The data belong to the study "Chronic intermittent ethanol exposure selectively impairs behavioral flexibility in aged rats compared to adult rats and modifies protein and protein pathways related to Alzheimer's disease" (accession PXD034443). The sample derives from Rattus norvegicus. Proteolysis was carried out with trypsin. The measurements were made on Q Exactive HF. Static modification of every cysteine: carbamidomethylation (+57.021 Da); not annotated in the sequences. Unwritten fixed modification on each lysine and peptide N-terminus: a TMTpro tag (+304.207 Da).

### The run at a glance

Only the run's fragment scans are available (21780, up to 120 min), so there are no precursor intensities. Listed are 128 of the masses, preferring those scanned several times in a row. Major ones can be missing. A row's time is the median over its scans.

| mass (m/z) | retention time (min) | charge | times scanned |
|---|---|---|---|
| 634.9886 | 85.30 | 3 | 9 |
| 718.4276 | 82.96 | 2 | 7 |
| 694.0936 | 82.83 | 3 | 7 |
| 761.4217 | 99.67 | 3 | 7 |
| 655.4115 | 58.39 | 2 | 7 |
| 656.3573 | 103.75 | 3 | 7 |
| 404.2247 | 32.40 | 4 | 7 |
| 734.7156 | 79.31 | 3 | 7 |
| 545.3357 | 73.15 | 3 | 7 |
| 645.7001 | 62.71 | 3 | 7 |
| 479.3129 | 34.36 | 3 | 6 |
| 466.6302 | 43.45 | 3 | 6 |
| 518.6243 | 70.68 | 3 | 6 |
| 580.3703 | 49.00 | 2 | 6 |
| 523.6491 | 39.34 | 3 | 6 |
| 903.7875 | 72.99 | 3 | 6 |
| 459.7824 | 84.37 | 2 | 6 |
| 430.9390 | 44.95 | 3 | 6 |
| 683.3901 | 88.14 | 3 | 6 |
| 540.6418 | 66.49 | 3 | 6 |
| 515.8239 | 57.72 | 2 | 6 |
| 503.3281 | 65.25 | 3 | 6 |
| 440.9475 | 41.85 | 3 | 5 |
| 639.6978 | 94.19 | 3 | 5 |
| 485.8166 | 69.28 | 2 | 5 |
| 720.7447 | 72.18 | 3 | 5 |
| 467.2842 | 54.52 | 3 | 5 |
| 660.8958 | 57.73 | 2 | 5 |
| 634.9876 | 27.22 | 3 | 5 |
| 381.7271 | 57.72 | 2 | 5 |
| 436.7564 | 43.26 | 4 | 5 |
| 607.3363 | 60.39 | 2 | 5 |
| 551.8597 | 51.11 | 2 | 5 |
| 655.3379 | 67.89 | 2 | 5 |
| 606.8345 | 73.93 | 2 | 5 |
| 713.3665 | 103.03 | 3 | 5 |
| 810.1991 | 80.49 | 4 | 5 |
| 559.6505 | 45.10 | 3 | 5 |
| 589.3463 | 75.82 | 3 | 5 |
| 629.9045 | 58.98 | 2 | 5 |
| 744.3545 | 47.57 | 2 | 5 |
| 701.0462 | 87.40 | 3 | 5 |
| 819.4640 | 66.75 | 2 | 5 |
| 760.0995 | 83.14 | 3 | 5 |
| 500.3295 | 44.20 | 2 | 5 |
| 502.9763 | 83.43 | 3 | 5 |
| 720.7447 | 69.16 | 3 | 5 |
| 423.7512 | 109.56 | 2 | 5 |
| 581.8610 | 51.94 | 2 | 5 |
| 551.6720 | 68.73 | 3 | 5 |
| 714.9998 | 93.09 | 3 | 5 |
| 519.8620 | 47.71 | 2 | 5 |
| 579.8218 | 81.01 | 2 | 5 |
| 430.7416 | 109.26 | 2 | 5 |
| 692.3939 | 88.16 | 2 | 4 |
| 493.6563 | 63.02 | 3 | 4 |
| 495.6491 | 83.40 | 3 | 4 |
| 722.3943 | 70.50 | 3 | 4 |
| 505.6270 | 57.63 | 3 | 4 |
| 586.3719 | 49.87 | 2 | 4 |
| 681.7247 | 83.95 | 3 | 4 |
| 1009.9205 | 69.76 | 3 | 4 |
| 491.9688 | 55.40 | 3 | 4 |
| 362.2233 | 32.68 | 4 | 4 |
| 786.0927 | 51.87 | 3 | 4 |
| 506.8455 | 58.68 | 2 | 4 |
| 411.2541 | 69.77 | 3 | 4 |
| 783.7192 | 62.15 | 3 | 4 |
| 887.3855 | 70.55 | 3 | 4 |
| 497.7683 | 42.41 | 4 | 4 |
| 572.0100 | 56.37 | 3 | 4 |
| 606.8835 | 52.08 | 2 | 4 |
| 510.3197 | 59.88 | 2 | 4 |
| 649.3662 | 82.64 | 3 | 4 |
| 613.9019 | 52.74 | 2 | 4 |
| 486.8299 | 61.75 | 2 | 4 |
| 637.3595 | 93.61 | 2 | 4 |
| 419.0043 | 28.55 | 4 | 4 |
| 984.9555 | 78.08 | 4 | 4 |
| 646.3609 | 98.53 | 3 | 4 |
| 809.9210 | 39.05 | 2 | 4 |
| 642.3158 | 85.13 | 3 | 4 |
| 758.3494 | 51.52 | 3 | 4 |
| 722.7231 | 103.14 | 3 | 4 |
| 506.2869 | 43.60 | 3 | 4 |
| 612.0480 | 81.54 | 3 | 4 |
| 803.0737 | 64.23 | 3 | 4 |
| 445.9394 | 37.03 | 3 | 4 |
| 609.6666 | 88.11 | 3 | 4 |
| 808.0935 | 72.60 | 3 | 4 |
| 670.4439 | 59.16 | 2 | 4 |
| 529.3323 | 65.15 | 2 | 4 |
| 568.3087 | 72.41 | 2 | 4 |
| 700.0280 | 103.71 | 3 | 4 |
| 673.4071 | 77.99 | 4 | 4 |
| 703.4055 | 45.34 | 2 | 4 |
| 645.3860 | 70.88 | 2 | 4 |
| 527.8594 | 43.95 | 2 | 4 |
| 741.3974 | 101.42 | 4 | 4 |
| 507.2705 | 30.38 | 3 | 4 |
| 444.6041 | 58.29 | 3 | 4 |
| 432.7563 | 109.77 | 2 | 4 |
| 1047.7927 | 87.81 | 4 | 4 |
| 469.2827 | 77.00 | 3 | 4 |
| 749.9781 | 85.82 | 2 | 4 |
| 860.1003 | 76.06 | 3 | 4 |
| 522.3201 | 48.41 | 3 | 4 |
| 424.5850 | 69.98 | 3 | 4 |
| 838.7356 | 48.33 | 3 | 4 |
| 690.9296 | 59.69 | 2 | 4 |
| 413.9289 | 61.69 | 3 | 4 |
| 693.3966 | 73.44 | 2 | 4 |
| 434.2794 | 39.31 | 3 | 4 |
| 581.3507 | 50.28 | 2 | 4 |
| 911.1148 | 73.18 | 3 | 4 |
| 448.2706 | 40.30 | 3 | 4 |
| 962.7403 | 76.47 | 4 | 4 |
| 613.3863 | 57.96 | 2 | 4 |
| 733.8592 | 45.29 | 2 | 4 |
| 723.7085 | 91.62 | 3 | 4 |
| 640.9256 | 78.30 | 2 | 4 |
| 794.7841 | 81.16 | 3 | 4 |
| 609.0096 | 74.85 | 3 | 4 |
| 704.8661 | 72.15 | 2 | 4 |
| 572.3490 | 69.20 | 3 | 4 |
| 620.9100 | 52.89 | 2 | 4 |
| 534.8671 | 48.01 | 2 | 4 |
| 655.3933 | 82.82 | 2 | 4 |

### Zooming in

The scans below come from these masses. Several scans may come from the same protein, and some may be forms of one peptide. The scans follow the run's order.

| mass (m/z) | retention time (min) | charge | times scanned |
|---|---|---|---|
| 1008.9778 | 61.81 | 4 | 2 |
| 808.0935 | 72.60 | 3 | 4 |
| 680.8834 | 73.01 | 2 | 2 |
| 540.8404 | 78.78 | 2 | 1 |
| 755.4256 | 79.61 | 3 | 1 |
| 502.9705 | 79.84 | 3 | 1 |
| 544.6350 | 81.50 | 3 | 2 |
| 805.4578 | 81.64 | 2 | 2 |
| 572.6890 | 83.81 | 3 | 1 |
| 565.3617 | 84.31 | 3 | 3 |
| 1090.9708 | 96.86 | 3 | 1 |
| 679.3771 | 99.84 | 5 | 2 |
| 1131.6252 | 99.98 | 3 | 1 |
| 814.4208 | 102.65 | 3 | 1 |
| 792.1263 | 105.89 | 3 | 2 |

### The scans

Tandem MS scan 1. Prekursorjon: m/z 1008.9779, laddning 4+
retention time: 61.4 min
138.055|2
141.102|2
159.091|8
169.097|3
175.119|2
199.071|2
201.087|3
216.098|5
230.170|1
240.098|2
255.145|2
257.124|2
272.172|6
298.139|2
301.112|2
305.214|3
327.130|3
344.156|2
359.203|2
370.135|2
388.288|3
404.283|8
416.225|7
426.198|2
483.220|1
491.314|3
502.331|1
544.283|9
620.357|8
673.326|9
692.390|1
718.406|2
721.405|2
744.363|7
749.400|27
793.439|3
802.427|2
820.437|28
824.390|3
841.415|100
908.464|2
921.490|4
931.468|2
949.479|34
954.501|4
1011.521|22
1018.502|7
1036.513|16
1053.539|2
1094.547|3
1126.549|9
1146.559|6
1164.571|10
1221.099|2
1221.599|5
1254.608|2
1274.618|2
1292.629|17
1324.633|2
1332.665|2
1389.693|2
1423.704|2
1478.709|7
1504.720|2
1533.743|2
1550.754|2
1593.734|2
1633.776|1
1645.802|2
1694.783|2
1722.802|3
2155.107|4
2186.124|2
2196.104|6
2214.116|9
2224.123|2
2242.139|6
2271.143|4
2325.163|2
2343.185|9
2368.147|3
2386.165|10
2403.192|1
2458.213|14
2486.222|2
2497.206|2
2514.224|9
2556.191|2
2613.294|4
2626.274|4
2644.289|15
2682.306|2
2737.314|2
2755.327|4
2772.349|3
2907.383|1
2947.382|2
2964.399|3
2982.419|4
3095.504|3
Assignments: no ion series assigned
First choice: no peptide assigned

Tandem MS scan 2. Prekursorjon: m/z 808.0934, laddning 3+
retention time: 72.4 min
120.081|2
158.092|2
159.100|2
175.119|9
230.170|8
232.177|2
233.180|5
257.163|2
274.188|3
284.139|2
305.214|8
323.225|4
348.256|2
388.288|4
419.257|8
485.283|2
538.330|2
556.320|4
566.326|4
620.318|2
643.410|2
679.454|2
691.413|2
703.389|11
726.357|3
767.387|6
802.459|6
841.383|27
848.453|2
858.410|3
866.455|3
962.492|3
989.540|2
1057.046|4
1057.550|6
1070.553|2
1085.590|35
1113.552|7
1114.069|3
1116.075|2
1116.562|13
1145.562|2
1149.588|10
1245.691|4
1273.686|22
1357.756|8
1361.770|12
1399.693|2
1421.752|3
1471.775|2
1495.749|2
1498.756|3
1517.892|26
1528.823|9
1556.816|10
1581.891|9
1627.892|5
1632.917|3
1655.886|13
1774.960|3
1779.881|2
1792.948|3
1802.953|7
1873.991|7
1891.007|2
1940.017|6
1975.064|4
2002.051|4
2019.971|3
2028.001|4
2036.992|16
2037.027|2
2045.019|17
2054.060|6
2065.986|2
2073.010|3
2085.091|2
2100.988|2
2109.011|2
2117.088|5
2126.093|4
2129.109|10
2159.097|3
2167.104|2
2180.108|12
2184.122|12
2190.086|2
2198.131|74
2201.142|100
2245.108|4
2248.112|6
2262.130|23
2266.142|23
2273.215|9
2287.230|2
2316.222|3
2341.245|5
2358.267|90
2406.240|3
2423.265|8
Assignments: y1 +R 175.119 | y2 +V 274.188 | y5 +AQM[Oxidation] 620.318 | y6 +F 767.387 | y7 +V 866.455 | y9 +PW 1149.588 | y10 +K 1581.891 | b1 +N 419.257 | b2 +F 566.326 | b3 +C 726.357 | b4 +D 841.383 | b5 +K 1273.686 | b7 +PW 1556.816 | b8 +V 1655.886 | b9 +F 1802.953 | b10 +A 1873.991 | b11 +Q 2002.051 | y1-NH3 158.092 | y2-NH3 257.163 | y4-CH4SO 485.283 | y5-CH4SO 556.320 | y6-CH4SO 703.389 | y7-CH4SO 802.459 | y9-CH4SO 1085.590 | y10-CH4SO 1517.892 | y11-CH4SO 1632.917 | y12-CH4SO 1792.948 | y13-CH4SO 1940.017 | b12-CH4SO 2085.091 | b13-NH3^2+ 1116.075 | a2 538.330 | a5 1245.691 | a7 1528.823 | a8 1627.892 | a9 1774.960 | immonium F 120.081 | tag ion 305.214
First choice: NFCDKPWVFAQM[Oxidation]VR (prob. 99%)

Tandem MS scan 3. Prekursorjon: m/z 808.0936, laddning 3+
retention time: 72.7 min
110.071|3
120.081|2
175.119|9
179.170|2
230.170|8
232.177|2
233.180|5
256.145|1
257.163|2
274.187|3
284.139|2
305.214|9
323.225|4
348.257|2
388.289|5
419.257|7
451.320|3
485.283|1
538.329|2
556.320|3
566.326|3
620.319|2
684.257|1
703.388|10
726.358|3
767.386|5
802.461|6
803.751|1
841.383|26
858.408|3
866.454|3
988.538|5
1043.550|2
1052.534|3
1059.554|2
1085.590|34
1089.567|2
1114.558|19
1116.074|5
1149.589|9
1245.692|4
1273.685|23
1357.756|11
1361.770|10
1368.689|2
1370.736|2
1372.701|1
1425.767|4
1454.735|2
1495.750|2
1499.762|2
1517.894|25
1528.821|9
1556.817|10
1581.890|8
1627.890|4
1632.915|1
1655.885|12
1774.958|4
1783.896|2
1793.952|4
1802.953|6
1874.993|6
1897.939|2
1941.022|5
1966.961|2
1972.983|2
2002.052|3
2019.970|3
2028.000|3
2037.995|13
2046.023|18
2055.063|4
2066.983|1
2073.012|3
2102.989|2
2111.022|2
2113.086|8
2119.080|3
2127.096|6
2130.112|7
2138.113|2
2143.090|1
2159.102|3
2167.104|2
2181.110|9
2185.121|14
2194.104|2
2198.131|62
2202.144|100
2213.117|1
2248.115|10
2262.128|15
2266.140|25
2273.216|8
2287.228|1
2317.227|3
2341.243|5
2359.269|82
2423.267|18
The same precursor as scan 2 and at about the same time. Shared peaks include scan 2's b11, y1, y2, y5, y6, y7, y9 and y10.
Assignments: y1 +R 175.119 | y2 +V 274.187 | y5 +AQM[Oxidation] 620.319 | y6 +F 767.386 | y7 +V 866.454 | y8 +W 1052.534 | y9 +P 1149.589 | y10 +K 1581.890 | b1 +N 419.257 | b2 +F 566.326 | b3 +C 726.358 | b4 +D 841.383 | b5 +K 1273.685 | b6 +P 1370.736 | b7 +W 1556.817 | b8 +V 1655.885 | b9 +F 1802.953 | b11 +AQ 2002.052 | y2-NH3 257.163 | y4-CH4SO 485.283 | y5-CH4SO 556.320 | y6-CH4SO 703.388 | y7-CH4SO 802.461 | y8-CH4SO 988.538 | y9-CH4SO 1085.590 | y10-CH4SO 1517.894 | y11-CH4SO 1632.915 | b13-NH3^2+ 1116.074 | a2 538.329 | a5 1245.692 | a7 1528.821 | a8 1627.890 | a9 1774.958 | immonium F 120.081 | tag ion 305.214
First choice: NFCDKPWVFAQM[Oxidation]VR (prob. 99%)

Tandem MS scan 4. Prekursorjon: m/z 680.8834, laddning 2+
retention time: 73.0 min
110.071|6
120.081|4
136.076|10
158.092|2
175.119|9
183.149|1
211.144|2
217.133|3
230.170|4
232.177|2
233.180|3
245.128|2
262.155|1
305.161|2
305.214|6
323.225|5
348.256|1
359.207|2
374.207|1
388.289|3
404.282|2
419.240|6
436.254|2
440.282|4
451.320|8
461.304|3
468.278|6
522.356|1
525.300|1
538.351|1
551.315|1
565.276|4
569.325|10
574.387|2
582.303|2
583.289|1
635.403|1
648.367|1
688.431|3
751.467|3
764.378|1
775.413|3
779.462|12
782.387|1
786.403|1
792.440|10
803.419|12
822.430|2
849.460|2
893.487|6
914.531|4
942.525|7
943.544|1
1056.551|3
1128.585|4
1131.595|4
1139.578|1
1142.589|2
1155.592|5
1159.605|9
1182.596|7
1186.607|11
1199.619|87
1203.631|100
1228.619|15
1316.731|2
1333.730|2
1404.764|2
Assignments: y1 +R 175.119 | y3 +PF 419.240 | y4 +Y 582.303 | y6 +PL 792.440 | y7 +T 893.487 | b1 +Y 468.278 | b2 +T 569.325 | b4 +PL 779.462 | b5 +Y 942.525 | y1-NH3 158.092 | y2-NH3 305.161 | y4-NH3 565.276 | y6-NH3 775.413 | b2-H2O 551.315 | b3-H2O 648.367 | a1 440.282 | a4 751.467 | a5 914.531 | int. PLY 374.207 | immonium F 120.081 | immonium Y 136.076 | tag ion 305.214
First choice: YTPLYPFR (prob. 99%)

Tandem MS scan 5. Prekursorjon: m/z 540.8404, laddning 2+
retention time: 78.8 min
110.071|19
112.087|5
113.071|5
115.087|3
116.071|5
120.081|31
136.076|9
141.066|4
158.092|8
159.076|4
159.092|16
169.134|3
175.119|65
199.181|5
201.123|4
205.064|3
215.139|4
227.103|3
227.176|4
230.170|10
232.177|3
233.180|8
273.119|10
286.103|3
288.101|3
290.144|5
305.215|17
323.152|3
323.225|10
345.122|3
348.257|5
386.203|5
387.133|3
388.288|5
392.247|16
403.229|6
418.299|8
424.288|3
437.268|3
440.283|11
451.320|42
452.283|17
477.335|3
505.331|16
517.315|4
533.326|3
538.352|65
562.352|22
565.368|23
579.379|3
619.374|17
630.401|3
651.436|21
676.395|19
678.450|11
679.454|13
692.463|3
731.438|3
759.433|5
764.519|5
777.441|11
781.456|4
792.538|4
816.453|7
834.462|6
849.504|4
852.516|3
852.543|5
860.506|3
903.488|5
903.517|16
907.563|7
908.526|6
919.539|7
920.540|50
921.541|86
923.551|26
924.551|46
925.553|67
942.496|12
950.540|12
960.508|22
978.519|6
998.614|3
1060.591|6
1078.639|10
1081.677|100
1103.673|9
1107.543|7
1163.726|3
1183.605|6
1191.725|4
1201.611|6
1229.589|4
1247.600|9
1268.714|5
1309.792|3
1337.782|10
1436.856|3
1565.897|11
Assignments: no ion series assigned
First choice: no confident match

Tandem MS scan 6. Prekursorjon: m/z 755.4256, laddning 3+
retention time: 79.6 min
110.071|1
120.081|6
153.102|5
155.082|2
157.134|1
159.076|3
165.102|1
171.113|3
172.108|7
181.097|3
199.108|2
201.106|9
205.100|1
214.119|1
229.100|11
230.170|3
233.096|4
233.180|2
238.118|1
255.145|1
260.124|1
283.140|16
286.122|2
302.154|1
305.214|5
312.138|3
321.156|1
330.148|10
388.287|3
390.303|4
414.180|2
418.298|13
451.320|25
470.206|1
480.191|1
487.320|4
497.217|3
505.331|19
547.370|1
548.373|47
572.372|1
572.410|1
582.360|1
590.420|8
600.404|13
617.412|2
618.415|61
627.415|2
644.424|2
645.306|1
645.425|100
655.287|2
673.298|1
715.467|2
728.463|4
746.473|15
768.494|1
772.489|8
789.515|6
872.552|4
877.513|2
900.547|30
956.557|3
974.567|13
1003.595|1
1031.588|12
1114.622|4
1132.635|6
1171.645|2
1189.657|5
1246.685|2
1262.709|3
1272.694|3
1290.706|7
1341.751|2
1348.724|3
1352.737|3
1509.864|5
Assignments: y1 +K 451.320 | y2 +P 548.373 | y3 +P 645.425 | y4 +T 746.473 | y5 +M 877.513 | y6 +P 974.567 | b1 +I 418.298 | b2 +S 505.331 | b3 +L 618.415 | b4 +P 715.467 | b5 +G 772.489 | b6 +Q 900.547 | b7 +M 1031.588 | b8 +T 1132.635 | b9 +G 1189.657 | b10 +T 1290.706 | y3-H2O 627.415 | y4-H2O 728.463 | y6-H2O 956.557 | b2-H2O 487.320 | b3-H2O 600.404 | b8-H2O 1114.622 | b9-H2O 1171.645 | b10-H2O 1272.694 | a1 390.303 | a3 590.420 | a6 872.552 | a7 1003.595 | a10 1262.709 | int. PG 155.082 | int. TG 159.076 | int. TP-CO 171.113 | int. TP-H2O 181.097 | int. TP 199.108 | int. PM-CO 201.106 | int. MT-CO 205.100 | int. PM 229.100 | int. MT 233.096 | int. TGT 260.124 | int. PGQ 283.140 | int. TPM-H2O 312.138 | int. TPM 330.148 | int. PGQM 414.180 | tag ion 305.214
First choice: ISLPGQMTGTPMTPPK (prob. 99%)

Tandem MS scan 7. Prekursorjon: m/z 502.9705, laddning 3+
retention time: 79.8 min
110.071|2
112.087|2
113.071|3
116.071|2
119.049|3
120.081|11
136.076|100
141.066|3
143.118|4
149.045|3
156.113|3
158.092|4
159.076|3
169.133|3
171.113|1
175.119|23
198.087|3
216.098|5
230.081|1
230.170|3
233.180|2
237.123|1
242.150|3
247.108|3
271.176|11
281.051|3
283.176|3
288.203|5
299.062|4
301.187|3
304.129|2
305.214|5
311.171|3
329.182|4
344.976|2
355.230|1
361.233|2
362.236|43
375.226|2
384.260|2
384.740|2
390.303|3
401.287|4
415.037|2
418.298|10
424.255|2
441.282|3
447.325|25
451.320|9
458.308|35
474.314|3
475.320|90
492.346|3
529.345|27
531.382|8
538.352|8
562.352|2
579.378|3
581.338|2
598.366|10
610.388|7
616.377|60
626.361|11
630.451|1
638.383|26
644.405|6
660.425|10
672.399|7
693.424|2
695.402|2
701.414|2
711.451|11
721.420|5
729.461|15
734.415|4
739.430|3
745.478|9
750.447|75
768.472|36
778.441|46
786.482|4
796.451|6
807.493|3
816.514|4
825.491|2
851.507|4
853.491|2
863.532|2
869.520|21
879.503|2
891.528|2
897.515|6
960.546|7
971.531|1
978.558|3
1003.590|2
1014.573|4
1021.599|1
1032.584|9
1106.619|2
Assignments: y1 +R 175.119 | y2 +L 288.203 | y3 +L 401.287 | y4 +G 458.308 | y5 +A 529.345 | y6 +S[Dehydrated] 598.366 | y7 +L 711.451 | y8 +G 768.472 | y8^2+ 384.740 | y9 +T 869.520 | y10 +Y 1032.584 | b1 +G 362.236 | b2 +I 475.320 | b3 +Y 638.383 | b4 +T 739.430 | b5 +G 796.451 | b7 +LS[Dehydrated] 978.558 | b9 +AG 1106.619 | y1-NH3 158.092 | y2-NH3 271.176 | y3-NH3 384.260 | y4-NH3 441.282 | y6-NH3 581.338 | y9-H2O 851.507 | y10-H2O 1014.573 | b4-H2O 721.420 | b5-H2O 778.441 | b6-H2O 891.528 | b7-H2O 960.546 | a2 447.325 | a3 610.388 | int. S[Dehydrated]A-CO 113.071 | int. S[Dehydrated]A 141.066 | int. GL-CO 143.118 | int. TG 159.076 | int. GL 171.113 | int. S[Dehydrated]AG 198.087 | int. AGL 242.150 | int. GLS[Dehydrated]A 311.171 | immonium R-NH3 112.087 | immonium Y 136.076 | tag ion 305.214
First choice: GIYTGLS[Dehydrated]AGLLR (prob. 25%) / GIYT[Dehydrated]GLSAGLLR (prob. 10%)
The doubt is over which residue is modified.

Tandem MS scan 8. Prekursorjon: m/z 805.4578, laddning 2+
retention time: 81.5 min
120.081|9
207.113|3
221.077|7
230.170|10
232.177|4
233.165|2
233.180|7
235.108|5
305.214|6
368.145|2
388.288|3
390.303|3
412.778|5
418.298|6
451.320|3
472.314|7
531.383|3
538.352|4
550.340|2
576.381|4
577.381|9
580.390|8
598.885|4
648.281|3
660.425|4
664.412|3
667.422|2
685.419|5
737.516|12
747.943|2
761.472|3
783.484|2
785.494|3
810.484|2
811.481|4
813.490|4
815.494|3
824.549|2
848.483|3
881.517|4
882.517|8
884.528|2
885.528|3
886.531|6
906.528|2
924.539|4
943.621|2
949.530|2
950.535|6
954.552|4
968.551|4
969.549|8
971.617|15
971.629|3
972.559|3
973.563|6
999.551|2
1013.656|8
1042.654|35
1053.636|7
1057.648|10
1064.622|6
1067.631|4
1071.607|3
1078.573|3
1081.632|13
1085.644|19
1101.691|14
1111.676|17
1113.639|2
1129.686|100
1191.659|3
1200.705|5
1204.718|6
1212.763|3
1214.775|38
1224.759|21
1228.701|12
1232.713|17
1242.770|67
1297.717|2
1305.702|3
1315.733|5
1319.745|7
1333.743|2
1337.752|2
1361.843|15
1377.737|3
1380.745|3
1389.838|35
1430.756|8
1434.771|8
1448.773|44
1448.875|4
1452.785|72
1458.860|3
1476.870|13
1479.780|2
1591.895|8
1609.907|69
Assignments: y2 +SD 221.077 | y3 +F 368.145 | b1 +K 737.516 | b2 +S 824.549 | b3 +F 971.617 | b4 +A 1042.654 | b5 +S 1129.686 | b6 +L 1242.770 | b7 +F 1389.838 | b8 +S 1476.870 | b5-H2O 1111.676 | b6-H2O 1224.759 | b8-H2O 1458.860 | a3 943.621 | a5 1101.691 | a6 1214.775 | a7 1361.843 | a8 1448.875 | parent 1609.907 | immonium F 120.081 | tag ion 305.214
First choice: KSFASLFSD (prob. 99%)

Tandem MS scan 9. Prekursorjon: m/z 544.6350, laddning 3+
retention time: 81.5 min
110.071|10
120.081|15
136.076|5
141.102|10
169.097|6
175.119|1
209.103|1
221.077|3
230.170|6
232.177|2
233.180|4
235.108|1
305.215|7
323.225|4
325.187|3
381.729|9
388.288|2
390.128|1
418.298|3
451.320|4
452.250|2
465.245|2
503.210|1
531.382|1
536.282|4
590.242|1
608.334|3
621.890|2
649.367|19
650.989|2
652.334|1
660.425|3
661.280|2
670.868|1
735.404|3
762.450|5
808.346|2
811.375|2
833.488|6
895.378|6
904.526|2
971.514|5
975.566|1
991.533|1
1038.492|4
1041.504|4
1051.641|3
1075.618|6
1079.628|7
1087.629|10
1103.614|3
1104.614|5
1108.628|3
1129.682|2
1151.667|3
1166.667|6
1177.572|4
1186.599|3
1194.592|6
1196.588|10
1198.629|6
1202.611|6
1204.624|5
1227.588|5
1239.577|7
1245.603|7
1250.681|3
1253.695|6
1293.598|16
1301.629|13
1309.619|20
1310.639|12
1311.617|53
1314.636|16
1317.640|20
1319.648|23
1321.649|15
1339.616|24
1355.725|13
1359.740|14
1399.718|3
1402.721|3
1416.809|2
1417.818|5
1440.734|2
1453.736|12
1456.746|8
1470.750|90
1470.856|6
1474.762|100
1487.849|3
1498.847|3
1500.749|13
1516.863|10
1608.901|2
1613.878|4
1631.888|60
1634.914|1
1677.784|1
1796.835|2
Assignments: no ion series assigned
First choice: none found

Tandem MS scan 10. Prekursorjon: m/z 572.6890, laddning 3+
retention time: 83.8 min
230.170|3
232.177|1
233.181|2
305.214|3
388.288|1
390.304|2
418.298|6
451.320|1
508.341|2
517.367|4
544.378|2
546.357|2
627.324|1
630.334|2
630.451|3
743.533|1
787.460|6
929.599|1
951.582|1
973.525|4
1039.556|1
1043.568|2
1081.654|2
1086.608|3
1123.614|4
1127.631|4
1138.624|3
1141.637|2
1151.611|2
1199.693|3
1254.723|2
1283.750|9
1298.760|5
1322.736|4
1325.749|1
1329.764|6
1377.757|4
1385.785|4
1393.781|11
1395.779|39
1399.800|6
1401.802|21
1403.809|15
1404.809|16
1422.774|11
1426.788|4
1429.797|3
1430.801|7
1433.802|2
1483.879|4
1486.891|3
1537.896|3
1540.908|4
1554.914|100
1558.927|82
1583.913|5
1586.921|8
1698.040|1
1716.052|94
Assignments: y1 +K 451.320 | y2 +G 508.341 | y7 973.525 | y8 +L 1086.608 | y9 +L 1199.693 | y10 +V 1298.760 | b1 +L 418.298 | b2 +V 517.367 | b3 +L 630.451 | b4 +L 743.533 | b6 +GE[Cation:Na] 951.582 | a1 390.304 | parent 1716.052 | tag ion 305.214
First choice: LVLLGESAVGK and a sodium ion in place of a proton (+21.982 Da), position not fixed by the fragments (prob. 40%)

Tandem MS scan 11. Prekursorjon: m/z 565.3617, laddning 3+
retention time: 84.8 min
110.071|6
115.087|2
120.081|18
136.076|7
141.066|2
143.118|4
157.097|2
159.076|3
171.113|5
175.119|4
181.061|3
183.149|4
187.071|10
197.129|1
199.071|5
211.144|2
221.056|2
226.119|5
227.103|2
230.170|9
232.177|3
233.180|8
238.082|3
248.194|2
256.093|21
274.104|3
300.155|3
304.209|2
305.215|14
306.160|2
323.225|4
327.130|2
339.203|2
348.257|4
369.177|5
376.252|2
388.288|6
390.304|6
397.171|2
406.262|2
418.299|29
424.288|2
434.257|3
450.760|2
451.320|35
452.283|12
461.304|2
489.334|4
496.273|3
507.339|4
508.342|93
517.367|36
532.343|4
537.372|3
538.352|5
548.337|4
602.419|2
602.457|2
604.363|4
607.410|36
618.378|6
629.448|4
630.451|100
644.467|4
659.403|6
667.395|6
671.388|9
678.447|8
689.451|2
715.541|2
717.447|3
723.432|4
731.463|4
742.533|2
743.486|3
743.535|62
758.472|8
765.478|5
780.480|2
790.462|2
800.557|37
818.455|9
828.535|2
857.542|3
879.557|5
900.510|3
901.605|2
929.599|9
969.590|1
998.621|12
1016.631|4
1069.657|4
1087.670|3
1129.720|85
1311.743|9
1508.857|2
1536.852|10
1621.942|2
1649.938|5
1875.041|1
Assignments: y1 +K 451.320 | y2 +G 508.342 | y3 +V 607.410 | y3^2+ 304.209 | y4 +A 678.447 | y5 +S 765.478 | b1 +L 418.299 | b2 +V 517.367 | b3 +L 630.451 | b4 +L 743.535 | b5 +G 800.557 | b6 +E 929.599 | b7 +S 1016.631 | b8 +A 1087.670 | b7-H2O 998.621 | b8-H2O 1069.657 | a1 390.304 | a3 602.457 | a4 715.541 | a6 901.605 | int. SA-H2O 141.066 | int. LG-CO 143.118 | int. VG 157.097 | int. SA 159.076 | int. LG 171.113 | int. GE 187.071 | int. GES-H2O 256.093 | int. GES 274.104 | int. LGE 300.155 | tag ion 305.215
First choice: LVLLGESAVGK (prob. 99%)

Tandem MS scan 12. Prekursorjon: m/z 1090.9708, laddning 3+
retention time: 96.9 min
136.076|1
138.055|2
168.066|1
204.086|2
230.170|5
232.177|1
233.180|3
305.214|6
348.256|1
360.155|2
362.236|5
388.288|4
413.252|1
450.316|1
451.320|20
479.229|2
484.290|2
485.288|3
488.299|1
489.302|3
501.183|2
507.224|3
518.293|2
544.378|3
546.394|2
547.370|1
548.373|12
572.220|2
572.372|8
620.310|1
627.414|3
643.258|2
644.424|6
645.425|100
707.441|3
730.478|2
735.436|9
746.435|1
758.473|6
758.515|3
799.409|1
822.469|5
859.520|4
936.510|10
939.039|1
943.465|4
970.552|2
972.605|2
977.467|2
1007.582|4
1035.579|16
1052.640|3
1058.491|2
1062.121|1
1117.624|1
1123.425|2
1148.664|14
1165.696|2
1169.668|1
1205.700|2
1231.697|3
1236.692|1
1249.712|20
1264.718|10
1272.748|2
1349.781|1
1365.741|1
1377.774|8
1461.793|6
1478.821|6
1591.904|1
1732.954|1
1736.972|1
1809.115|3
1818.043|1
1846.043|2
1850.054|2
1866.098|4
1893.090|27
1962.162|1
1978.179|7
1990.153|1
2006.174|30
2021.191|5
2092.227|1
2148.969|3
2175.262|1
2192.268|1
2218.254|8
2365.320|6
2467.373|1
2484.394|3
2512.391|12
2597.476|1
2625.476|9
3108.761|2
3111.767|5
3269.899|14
Assignments: y1 +K 451.320 | y2 +P 548.373 | y3 +P 645.425 | y4 +I 758.515 | y6 +FF 1052.640 | y8 +PD 1264.718 | y13^2+ 1062.121 | b1 +G 362.236 | b3 +PL 572.372 | b4 +Y 735.436 | b5 +S 822.469 | b6 +N 936.510 | b7 +V 1035.579 | b8 +L 1148.664 | b9 +T 1249.712 | b11 +PD 1461.793 | y3-H2O 627.414 | b9-H2O 1231.697 | b12-NH3^2+ 939.039 | b13-NH3 1990.153 | a3 544.378 | a4 707.441 | a7 1007.582 | int. PDF 360.155 | int. PDFF 507.224 | int. KI 546.394 | int. PDFFI 620.310 | int. TPDK 746.435 | int. PDKI 758.473 | int. PDKIPD 970.552 | immonium Y 136.076 | tag ion 305.214
First choice: GPLYSNVLTPDKIPDFFIPPK (prob. 99%)

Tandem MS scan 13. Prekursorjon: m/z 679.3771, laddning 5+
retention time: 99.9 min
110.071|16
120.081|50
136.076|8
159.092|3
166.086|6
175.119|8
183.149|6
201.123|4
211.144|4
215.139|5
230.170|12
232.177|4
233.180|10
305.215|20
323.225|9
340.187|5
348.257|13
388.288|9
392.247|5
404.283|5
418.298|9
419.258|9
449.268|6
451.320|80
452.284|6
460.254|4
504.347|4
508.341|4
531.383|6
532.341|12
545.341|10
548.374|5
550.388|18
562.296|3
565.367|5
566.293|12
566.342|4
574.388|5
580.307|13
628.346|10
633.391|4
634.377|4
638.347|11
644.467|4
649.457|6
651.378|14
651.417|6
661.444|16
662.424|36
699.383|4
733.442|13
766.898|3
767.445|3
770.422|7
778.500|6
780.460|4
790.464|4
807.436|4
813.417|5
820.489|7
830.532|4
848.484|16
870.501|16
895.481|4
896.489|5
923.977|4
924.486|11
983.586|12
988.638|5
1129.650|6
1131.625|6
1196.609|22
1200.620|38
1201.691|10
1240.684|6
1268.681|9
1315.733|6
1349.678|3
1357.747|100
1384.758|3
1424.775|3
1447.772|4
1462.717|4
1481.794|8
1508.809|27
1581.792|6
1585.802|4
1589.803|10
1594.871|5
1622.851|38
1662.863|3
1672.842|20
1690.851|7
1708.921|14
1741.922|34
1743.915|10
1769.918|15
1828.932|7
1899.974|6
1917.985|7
Assignments: y1 +K 451.320 | y2 +V 550.388 | y3 +V 649.457 | y4 +E 778.500 | y6 +PL 988.638 | b3 +DTL 634.377 | b4 +V 733.442 | b5 +H 870.501 | b6 +L 983.586 | b8 +FA 1201.691 | b10 +GG 1315.733 | b12^2+ +CG 766.898 | b13 +G 1589.803 | b14 +T 1690.851 | b16^2+ +VG 923.977 | b17 +A 1917.985 | b14-H2O 1672.842 | b16-H2O 1828.932 | b17-H2O 1899.974 | a1 392.247 | a14 1662.863 | parent^3+ 1131.625 | int. PLE 340.187 | immonium H 110.071 | immonium F 120.081 | tag ion 305.215
First choice: DTLVHLFAGGCGGTVGAILTCPLEVVK (prob. 99%)

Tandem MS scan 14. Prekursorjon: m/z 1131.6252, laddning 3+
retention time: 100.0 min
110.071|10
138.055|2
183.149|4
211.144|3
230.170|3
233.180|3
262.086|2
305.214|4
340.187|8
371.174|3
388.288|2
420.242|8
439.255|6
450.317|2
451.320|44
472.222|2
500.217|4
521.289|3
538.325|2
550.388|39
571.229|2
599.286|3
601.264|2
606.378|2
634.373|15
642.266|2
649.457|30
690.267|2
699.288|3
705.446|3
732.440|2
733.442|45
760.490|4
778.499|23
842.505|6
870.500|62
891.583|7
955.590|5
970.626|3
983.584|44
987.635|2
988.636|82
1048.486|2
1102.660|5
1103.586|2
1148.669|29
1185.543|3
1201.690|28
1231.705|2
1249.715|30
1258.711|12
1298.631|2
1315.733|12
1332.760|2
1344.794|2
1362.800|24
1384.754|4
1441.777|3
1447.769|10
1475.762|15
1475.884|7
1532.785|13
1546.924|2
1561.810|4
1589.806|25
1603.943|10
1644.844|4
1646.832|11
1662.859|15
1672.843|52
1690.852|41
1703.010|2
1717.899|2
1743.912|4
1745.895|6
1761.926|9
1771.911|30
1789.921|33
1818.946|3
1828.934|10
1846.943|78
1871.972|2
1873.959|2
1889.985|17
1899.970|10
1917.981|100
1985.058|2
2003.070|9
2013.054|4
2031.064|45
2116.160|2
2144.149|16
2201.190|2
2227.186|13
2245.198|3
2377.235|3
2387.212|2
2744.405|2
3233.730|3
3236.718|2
Same neutral mass as scan 13, at another charge and at about the same time. The peaks in common include scan 13's b13, b14, b17, y1, y2, y3, y4 and y6.
Assignments: y1 +K 451.320 | y2 +V 550.388 | y3 +V 649.457 | y4 +E 778.499 | y5 +L 891.583 | y6 +P 988.636 | y7 +C 1148.669 | y8 +T 1249.715 | y9 +L 1362.800 | y10 +I 1475.884 | y11 +A 1546.924 | y12 +G 1603.943 | y13 +V 1703.010 | b1 +D 420.242 | b2 +T 521.289 | b3 +L 634.373 | b4 +V 733.442 | b5 +H 870.500 | b6 +L 983.584 | b8 +FA 1201.690 | b9 +G 1258.711 | b10 +G 1315.733 | b11 +C 1475.762 | b12 +G 1532.785 | b13 +G 1589.806 | b14 +T 1690.852 | b15 +V 1789.921 | b16 +G 1846.943 | b17 +A 1917.981 | b18 +I 2031.064 | b19 +L 2144.149 | b20 +T 2245.198 | b24 2744.405 | y4-H2O 760.490 | y6-H2O 970.626 | y8-H2O 1231.705 | y9-H2O 1344.794 | b14-H2O 1672.843 | b15-H2O 1771.911 | b16-H2O 1828.934 | b17-H2O 1899.970 | b18-H2O 2013.054 | b20-H2O 2227.186 | b21-H2O 2387.212 | a3 606.378 | a4 705.446 | a5 842.505 | a6 955.590 | a11 1447.769 | a13 1561.810 | a14 1662.859 | a15 1761.926 | a16 1818.946 | a17 1889.985 | a18 2003.070 | a19 2116.160 | int. PL-CO 183.149 | int. PL 211.144 | int. TC 262.086 | int. PLE 340.187 | int. CPL 371.174 | int. PLEV 439.255 | int. LTCP 472.222 | int. CPLE 500.217 | int. PLEVV 538.325 | immonium H 110.071 | tag ion 305.214
First choice: DTLVHLFAGGCGGTVGAILTCPLEVVK (prob. 99%)

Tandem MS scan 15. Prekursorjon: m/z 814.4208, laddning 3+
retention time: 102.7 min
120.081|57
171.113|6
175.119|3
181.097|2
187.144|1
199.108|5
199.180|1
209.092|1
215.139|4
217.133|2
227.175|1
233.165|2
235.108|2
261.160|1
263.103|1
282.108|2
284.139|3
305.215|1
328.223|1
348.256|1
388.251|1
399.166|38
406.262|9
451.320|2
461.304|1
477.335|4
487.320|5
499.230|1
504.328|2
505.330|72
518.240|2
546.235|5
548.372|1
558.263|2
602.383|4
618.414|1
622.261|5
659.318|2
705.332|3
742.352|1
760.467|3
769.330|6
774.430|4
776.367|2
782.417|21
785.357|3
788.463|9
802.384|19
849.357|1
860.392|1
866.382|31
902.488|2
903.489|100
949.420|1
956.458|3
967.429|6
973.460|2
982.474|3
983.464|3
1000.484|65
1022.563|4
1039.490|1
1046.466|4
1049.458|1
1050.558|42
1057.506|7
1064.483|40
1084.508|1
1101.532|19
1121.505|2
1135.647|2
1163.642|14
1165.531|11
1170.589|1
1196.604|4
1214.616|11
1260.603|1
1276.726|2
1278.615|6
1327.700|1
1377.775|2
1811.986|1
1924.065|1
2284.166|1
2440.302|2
Assignments: y1 +R 175.119 | y5 622.261 | y6 +F 769.330 | y7 +P 866.382 | y8 +T 967.429 | y9 +P 1064.483 | y10 +T 1165.531 | y11 +L 1278.615 | b1 +T 406.262 | b2 +V 505.330 | b3 +P 602.383 | b4 +W 788.463 | b5 +D 903.489 | b6 +F 1050.558 | b7 +L 1163.642 | b8 +L 1276.726 | b9 +T 1377.775 | y5-CH4SO 558.263 | y6-CH4SO 705.332 | y7-CH4SO 802.384 | y7-NH3 849.357 | y8-H2O 949.420 | y9-CH4SO 1000.484 | y9-H2O 1046.466 | y10-CH4SO 1101.532 | y11-CH4SO 1214.616 | y11-H2O 1260.603 | y12-CH4SO 1327.700 | b2-H2O 487.320 | a2 477.335 | a4 760.467 | a6 1022.563 | a7 1135.647 | int. TP-CO 171.113 | int. TP-H2O 181.097 | int. LT-CO 187.144 | int. TP 199.108 | int. LL-CO 199.180 | int. LT 215.139 | int. LL 227.175 | int. FL-CO 233.165 | int. DF-CO 235.108 | int. FL 261.160 | int. DF 263.103 | int. PW 284.139 | int. LLT 328.223 | int. PWD 399.166 | int. PWDF 546.235 | int. PWDFL 659.318 | immonium F 120.081 | tag ion 305.215
First choice: TVPWDFLLTPTPFGNM[Oxidation]ER (prob. 99%)

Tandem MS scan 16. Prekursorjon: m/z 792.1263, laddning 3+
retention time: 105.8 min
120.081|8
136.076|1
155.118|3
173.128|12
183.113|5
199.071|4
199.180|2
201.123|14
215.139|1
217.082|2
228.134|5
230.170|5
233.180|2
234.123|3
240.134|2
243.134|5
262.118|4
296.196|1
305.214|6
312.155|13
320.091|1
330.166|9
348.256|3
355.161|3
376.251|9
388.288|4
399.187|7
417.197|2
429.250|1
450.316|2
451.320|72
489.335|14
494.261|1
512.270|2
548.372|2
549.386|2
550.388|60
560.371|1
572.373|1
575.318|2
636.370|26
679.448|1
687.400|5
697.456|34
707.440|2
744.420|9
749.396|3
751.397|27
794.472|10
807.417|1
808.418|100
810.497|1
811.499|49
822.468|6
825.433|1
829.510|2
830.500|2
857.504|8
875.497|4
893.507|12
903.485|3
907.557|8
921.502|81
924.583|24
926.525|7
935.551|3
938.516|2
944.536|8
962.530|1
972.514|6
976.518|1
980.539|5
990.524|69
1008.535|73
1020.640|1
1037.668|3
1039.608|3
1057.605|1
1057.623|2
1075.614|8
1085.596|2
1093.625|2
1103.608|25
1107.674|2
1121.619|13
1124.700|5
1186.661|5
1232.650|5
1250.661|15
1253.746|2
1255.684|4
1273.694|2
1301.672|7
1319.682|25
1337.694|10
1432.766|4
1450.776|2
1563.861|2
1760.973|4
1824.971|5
Assignments: y1 +K 451.320 | y2 +V 550.388 | y3 +F 697.456 | y4 +N 811.499 | y5 +L 924.583 | y6 +L 1037.668 | y7 +S 1124.700 | y8 +E 1253.746 | b1 +A 376.251 | b2 +L 489.335 | b3 +M[Oxidation] 636.370 | b4 +D 751.397 | b5 +G 808.418 | b6 +L 921.502 | b7 +S 1008.535 | b8 +L 1121.619 | b9 +E 1250.661 | b10 +S 1337.694 | b11 +L 1450.776 | b12 +L 1563.861 | b14 +NF 1824.971 | y3-H2O 679.448 | y4-NH3 794.472 | y5-NH3 907.557 | y6-NH3 1020.640 | y7-NH3 1107.674 | b3-CH4SO 572.373 | b4-CH4SO 687.400 | b5-CH4SO 744.420 | b6-CH4SO 857.504 | b6-H2O 903.485 | b7-CH4SO 944.536 | b7-H2O 990.524 | b8-CH4SO 1057.623 | b8-H2O 1103.608 | b9-CH4SO 1186.661 | b9-H2O 1232.650 | b10-CH4SO 1273.694 | b10-H2O 1319.682 | b11-H2O 1432.766 | b14-CH4SO 1760.973 | a1 348.256 | a6 893.507 | a7 980.539 | a8 1093.625 | int. LS-CO 173.128 | int. LS-H2O 183.113 | int. ES-H2O 199.071 | int. LS 201.123 | int. LE-CO 215.139 | int. ES 217.082 | int. LN 228.134 | int. NF-CO 234.123 | int. LE 243.134 | int. NF 262.118 | int. SLE-H2O 312.155 | int. M[Oxidation]DG 320.091 | int. SLE 330.166 | int. SLES 417.197 | immonium F 120.081 | tag ion 305.214
First choice: ALM[Oxidation]DGLSLESLLNFVK (prob. 99%)

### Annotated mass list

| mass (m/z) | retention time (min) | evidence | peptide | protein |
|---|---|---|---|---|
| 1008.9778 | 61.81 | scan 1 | unassigned | - |
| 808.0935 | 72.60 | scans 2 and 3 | NFCDKPWVFAQM[Oxidation]VR | Syn1 |
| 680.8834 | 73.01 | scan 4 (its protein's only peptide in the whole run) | YTPLYPFR | Mrpl4 (rests on one peptide) |
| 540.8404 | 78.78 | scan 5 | unassigned | - |
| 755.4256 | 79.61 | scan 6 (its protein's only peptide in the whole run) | ISLPGQMTGTPMTPPK | Gorasp2 (rests on one peptide) |
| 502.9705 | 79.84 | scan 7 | GIYTGLS[Dehydrated]AGLLR (only a guess) | Slc25a11, if the peptide is right |
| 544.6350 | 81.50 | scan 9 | unassigned | - |
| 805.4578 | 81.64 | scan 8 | KSFASLFSD | Syn1 (or a close relative) |
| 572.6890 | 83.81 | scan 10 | LVLLGESAVGK plus a sodium ion in place of a proton (+21.982 Da), site not determined (only a guess) | Rab5c, if the peptide is right |
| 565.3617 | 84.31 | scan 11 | LVLLGESAVGK | Rab5c |
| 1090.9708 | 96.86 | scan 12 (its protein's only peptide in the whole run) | GPLYSNVLTPDKIPDFFIPPK | C2cd4c (rests on one peptide) |
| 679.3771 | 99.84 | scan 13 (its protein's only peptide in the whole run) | DTLVHLFAGGCGGTVGAILTCPLEVVK | Slc25a36 (rests on one peptide) |
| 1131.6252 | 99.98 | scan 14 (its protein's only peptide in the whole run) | DTLVHLFAGGCGGTVGAILTCPLEVVK | Slc25a36 (rests on one peptide) |
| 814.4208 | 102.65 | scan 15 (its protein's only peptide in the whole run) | TVPWDFLLTPTPFGNM[Oxidation]ER | Tmem132b (rests on one peptide) |
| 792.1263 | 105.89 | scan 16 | ALM[Oxidation]DGLSLESLLNFVK | Nrdc |

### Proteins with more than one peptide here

- Scans 2, 3 and 8: 2 peptides of Synapsin-1 (Syn1, P09951). These scans cover residues 221-234 and 696-704 of its 704 residues. 1 of the peptides could also come from a close relative.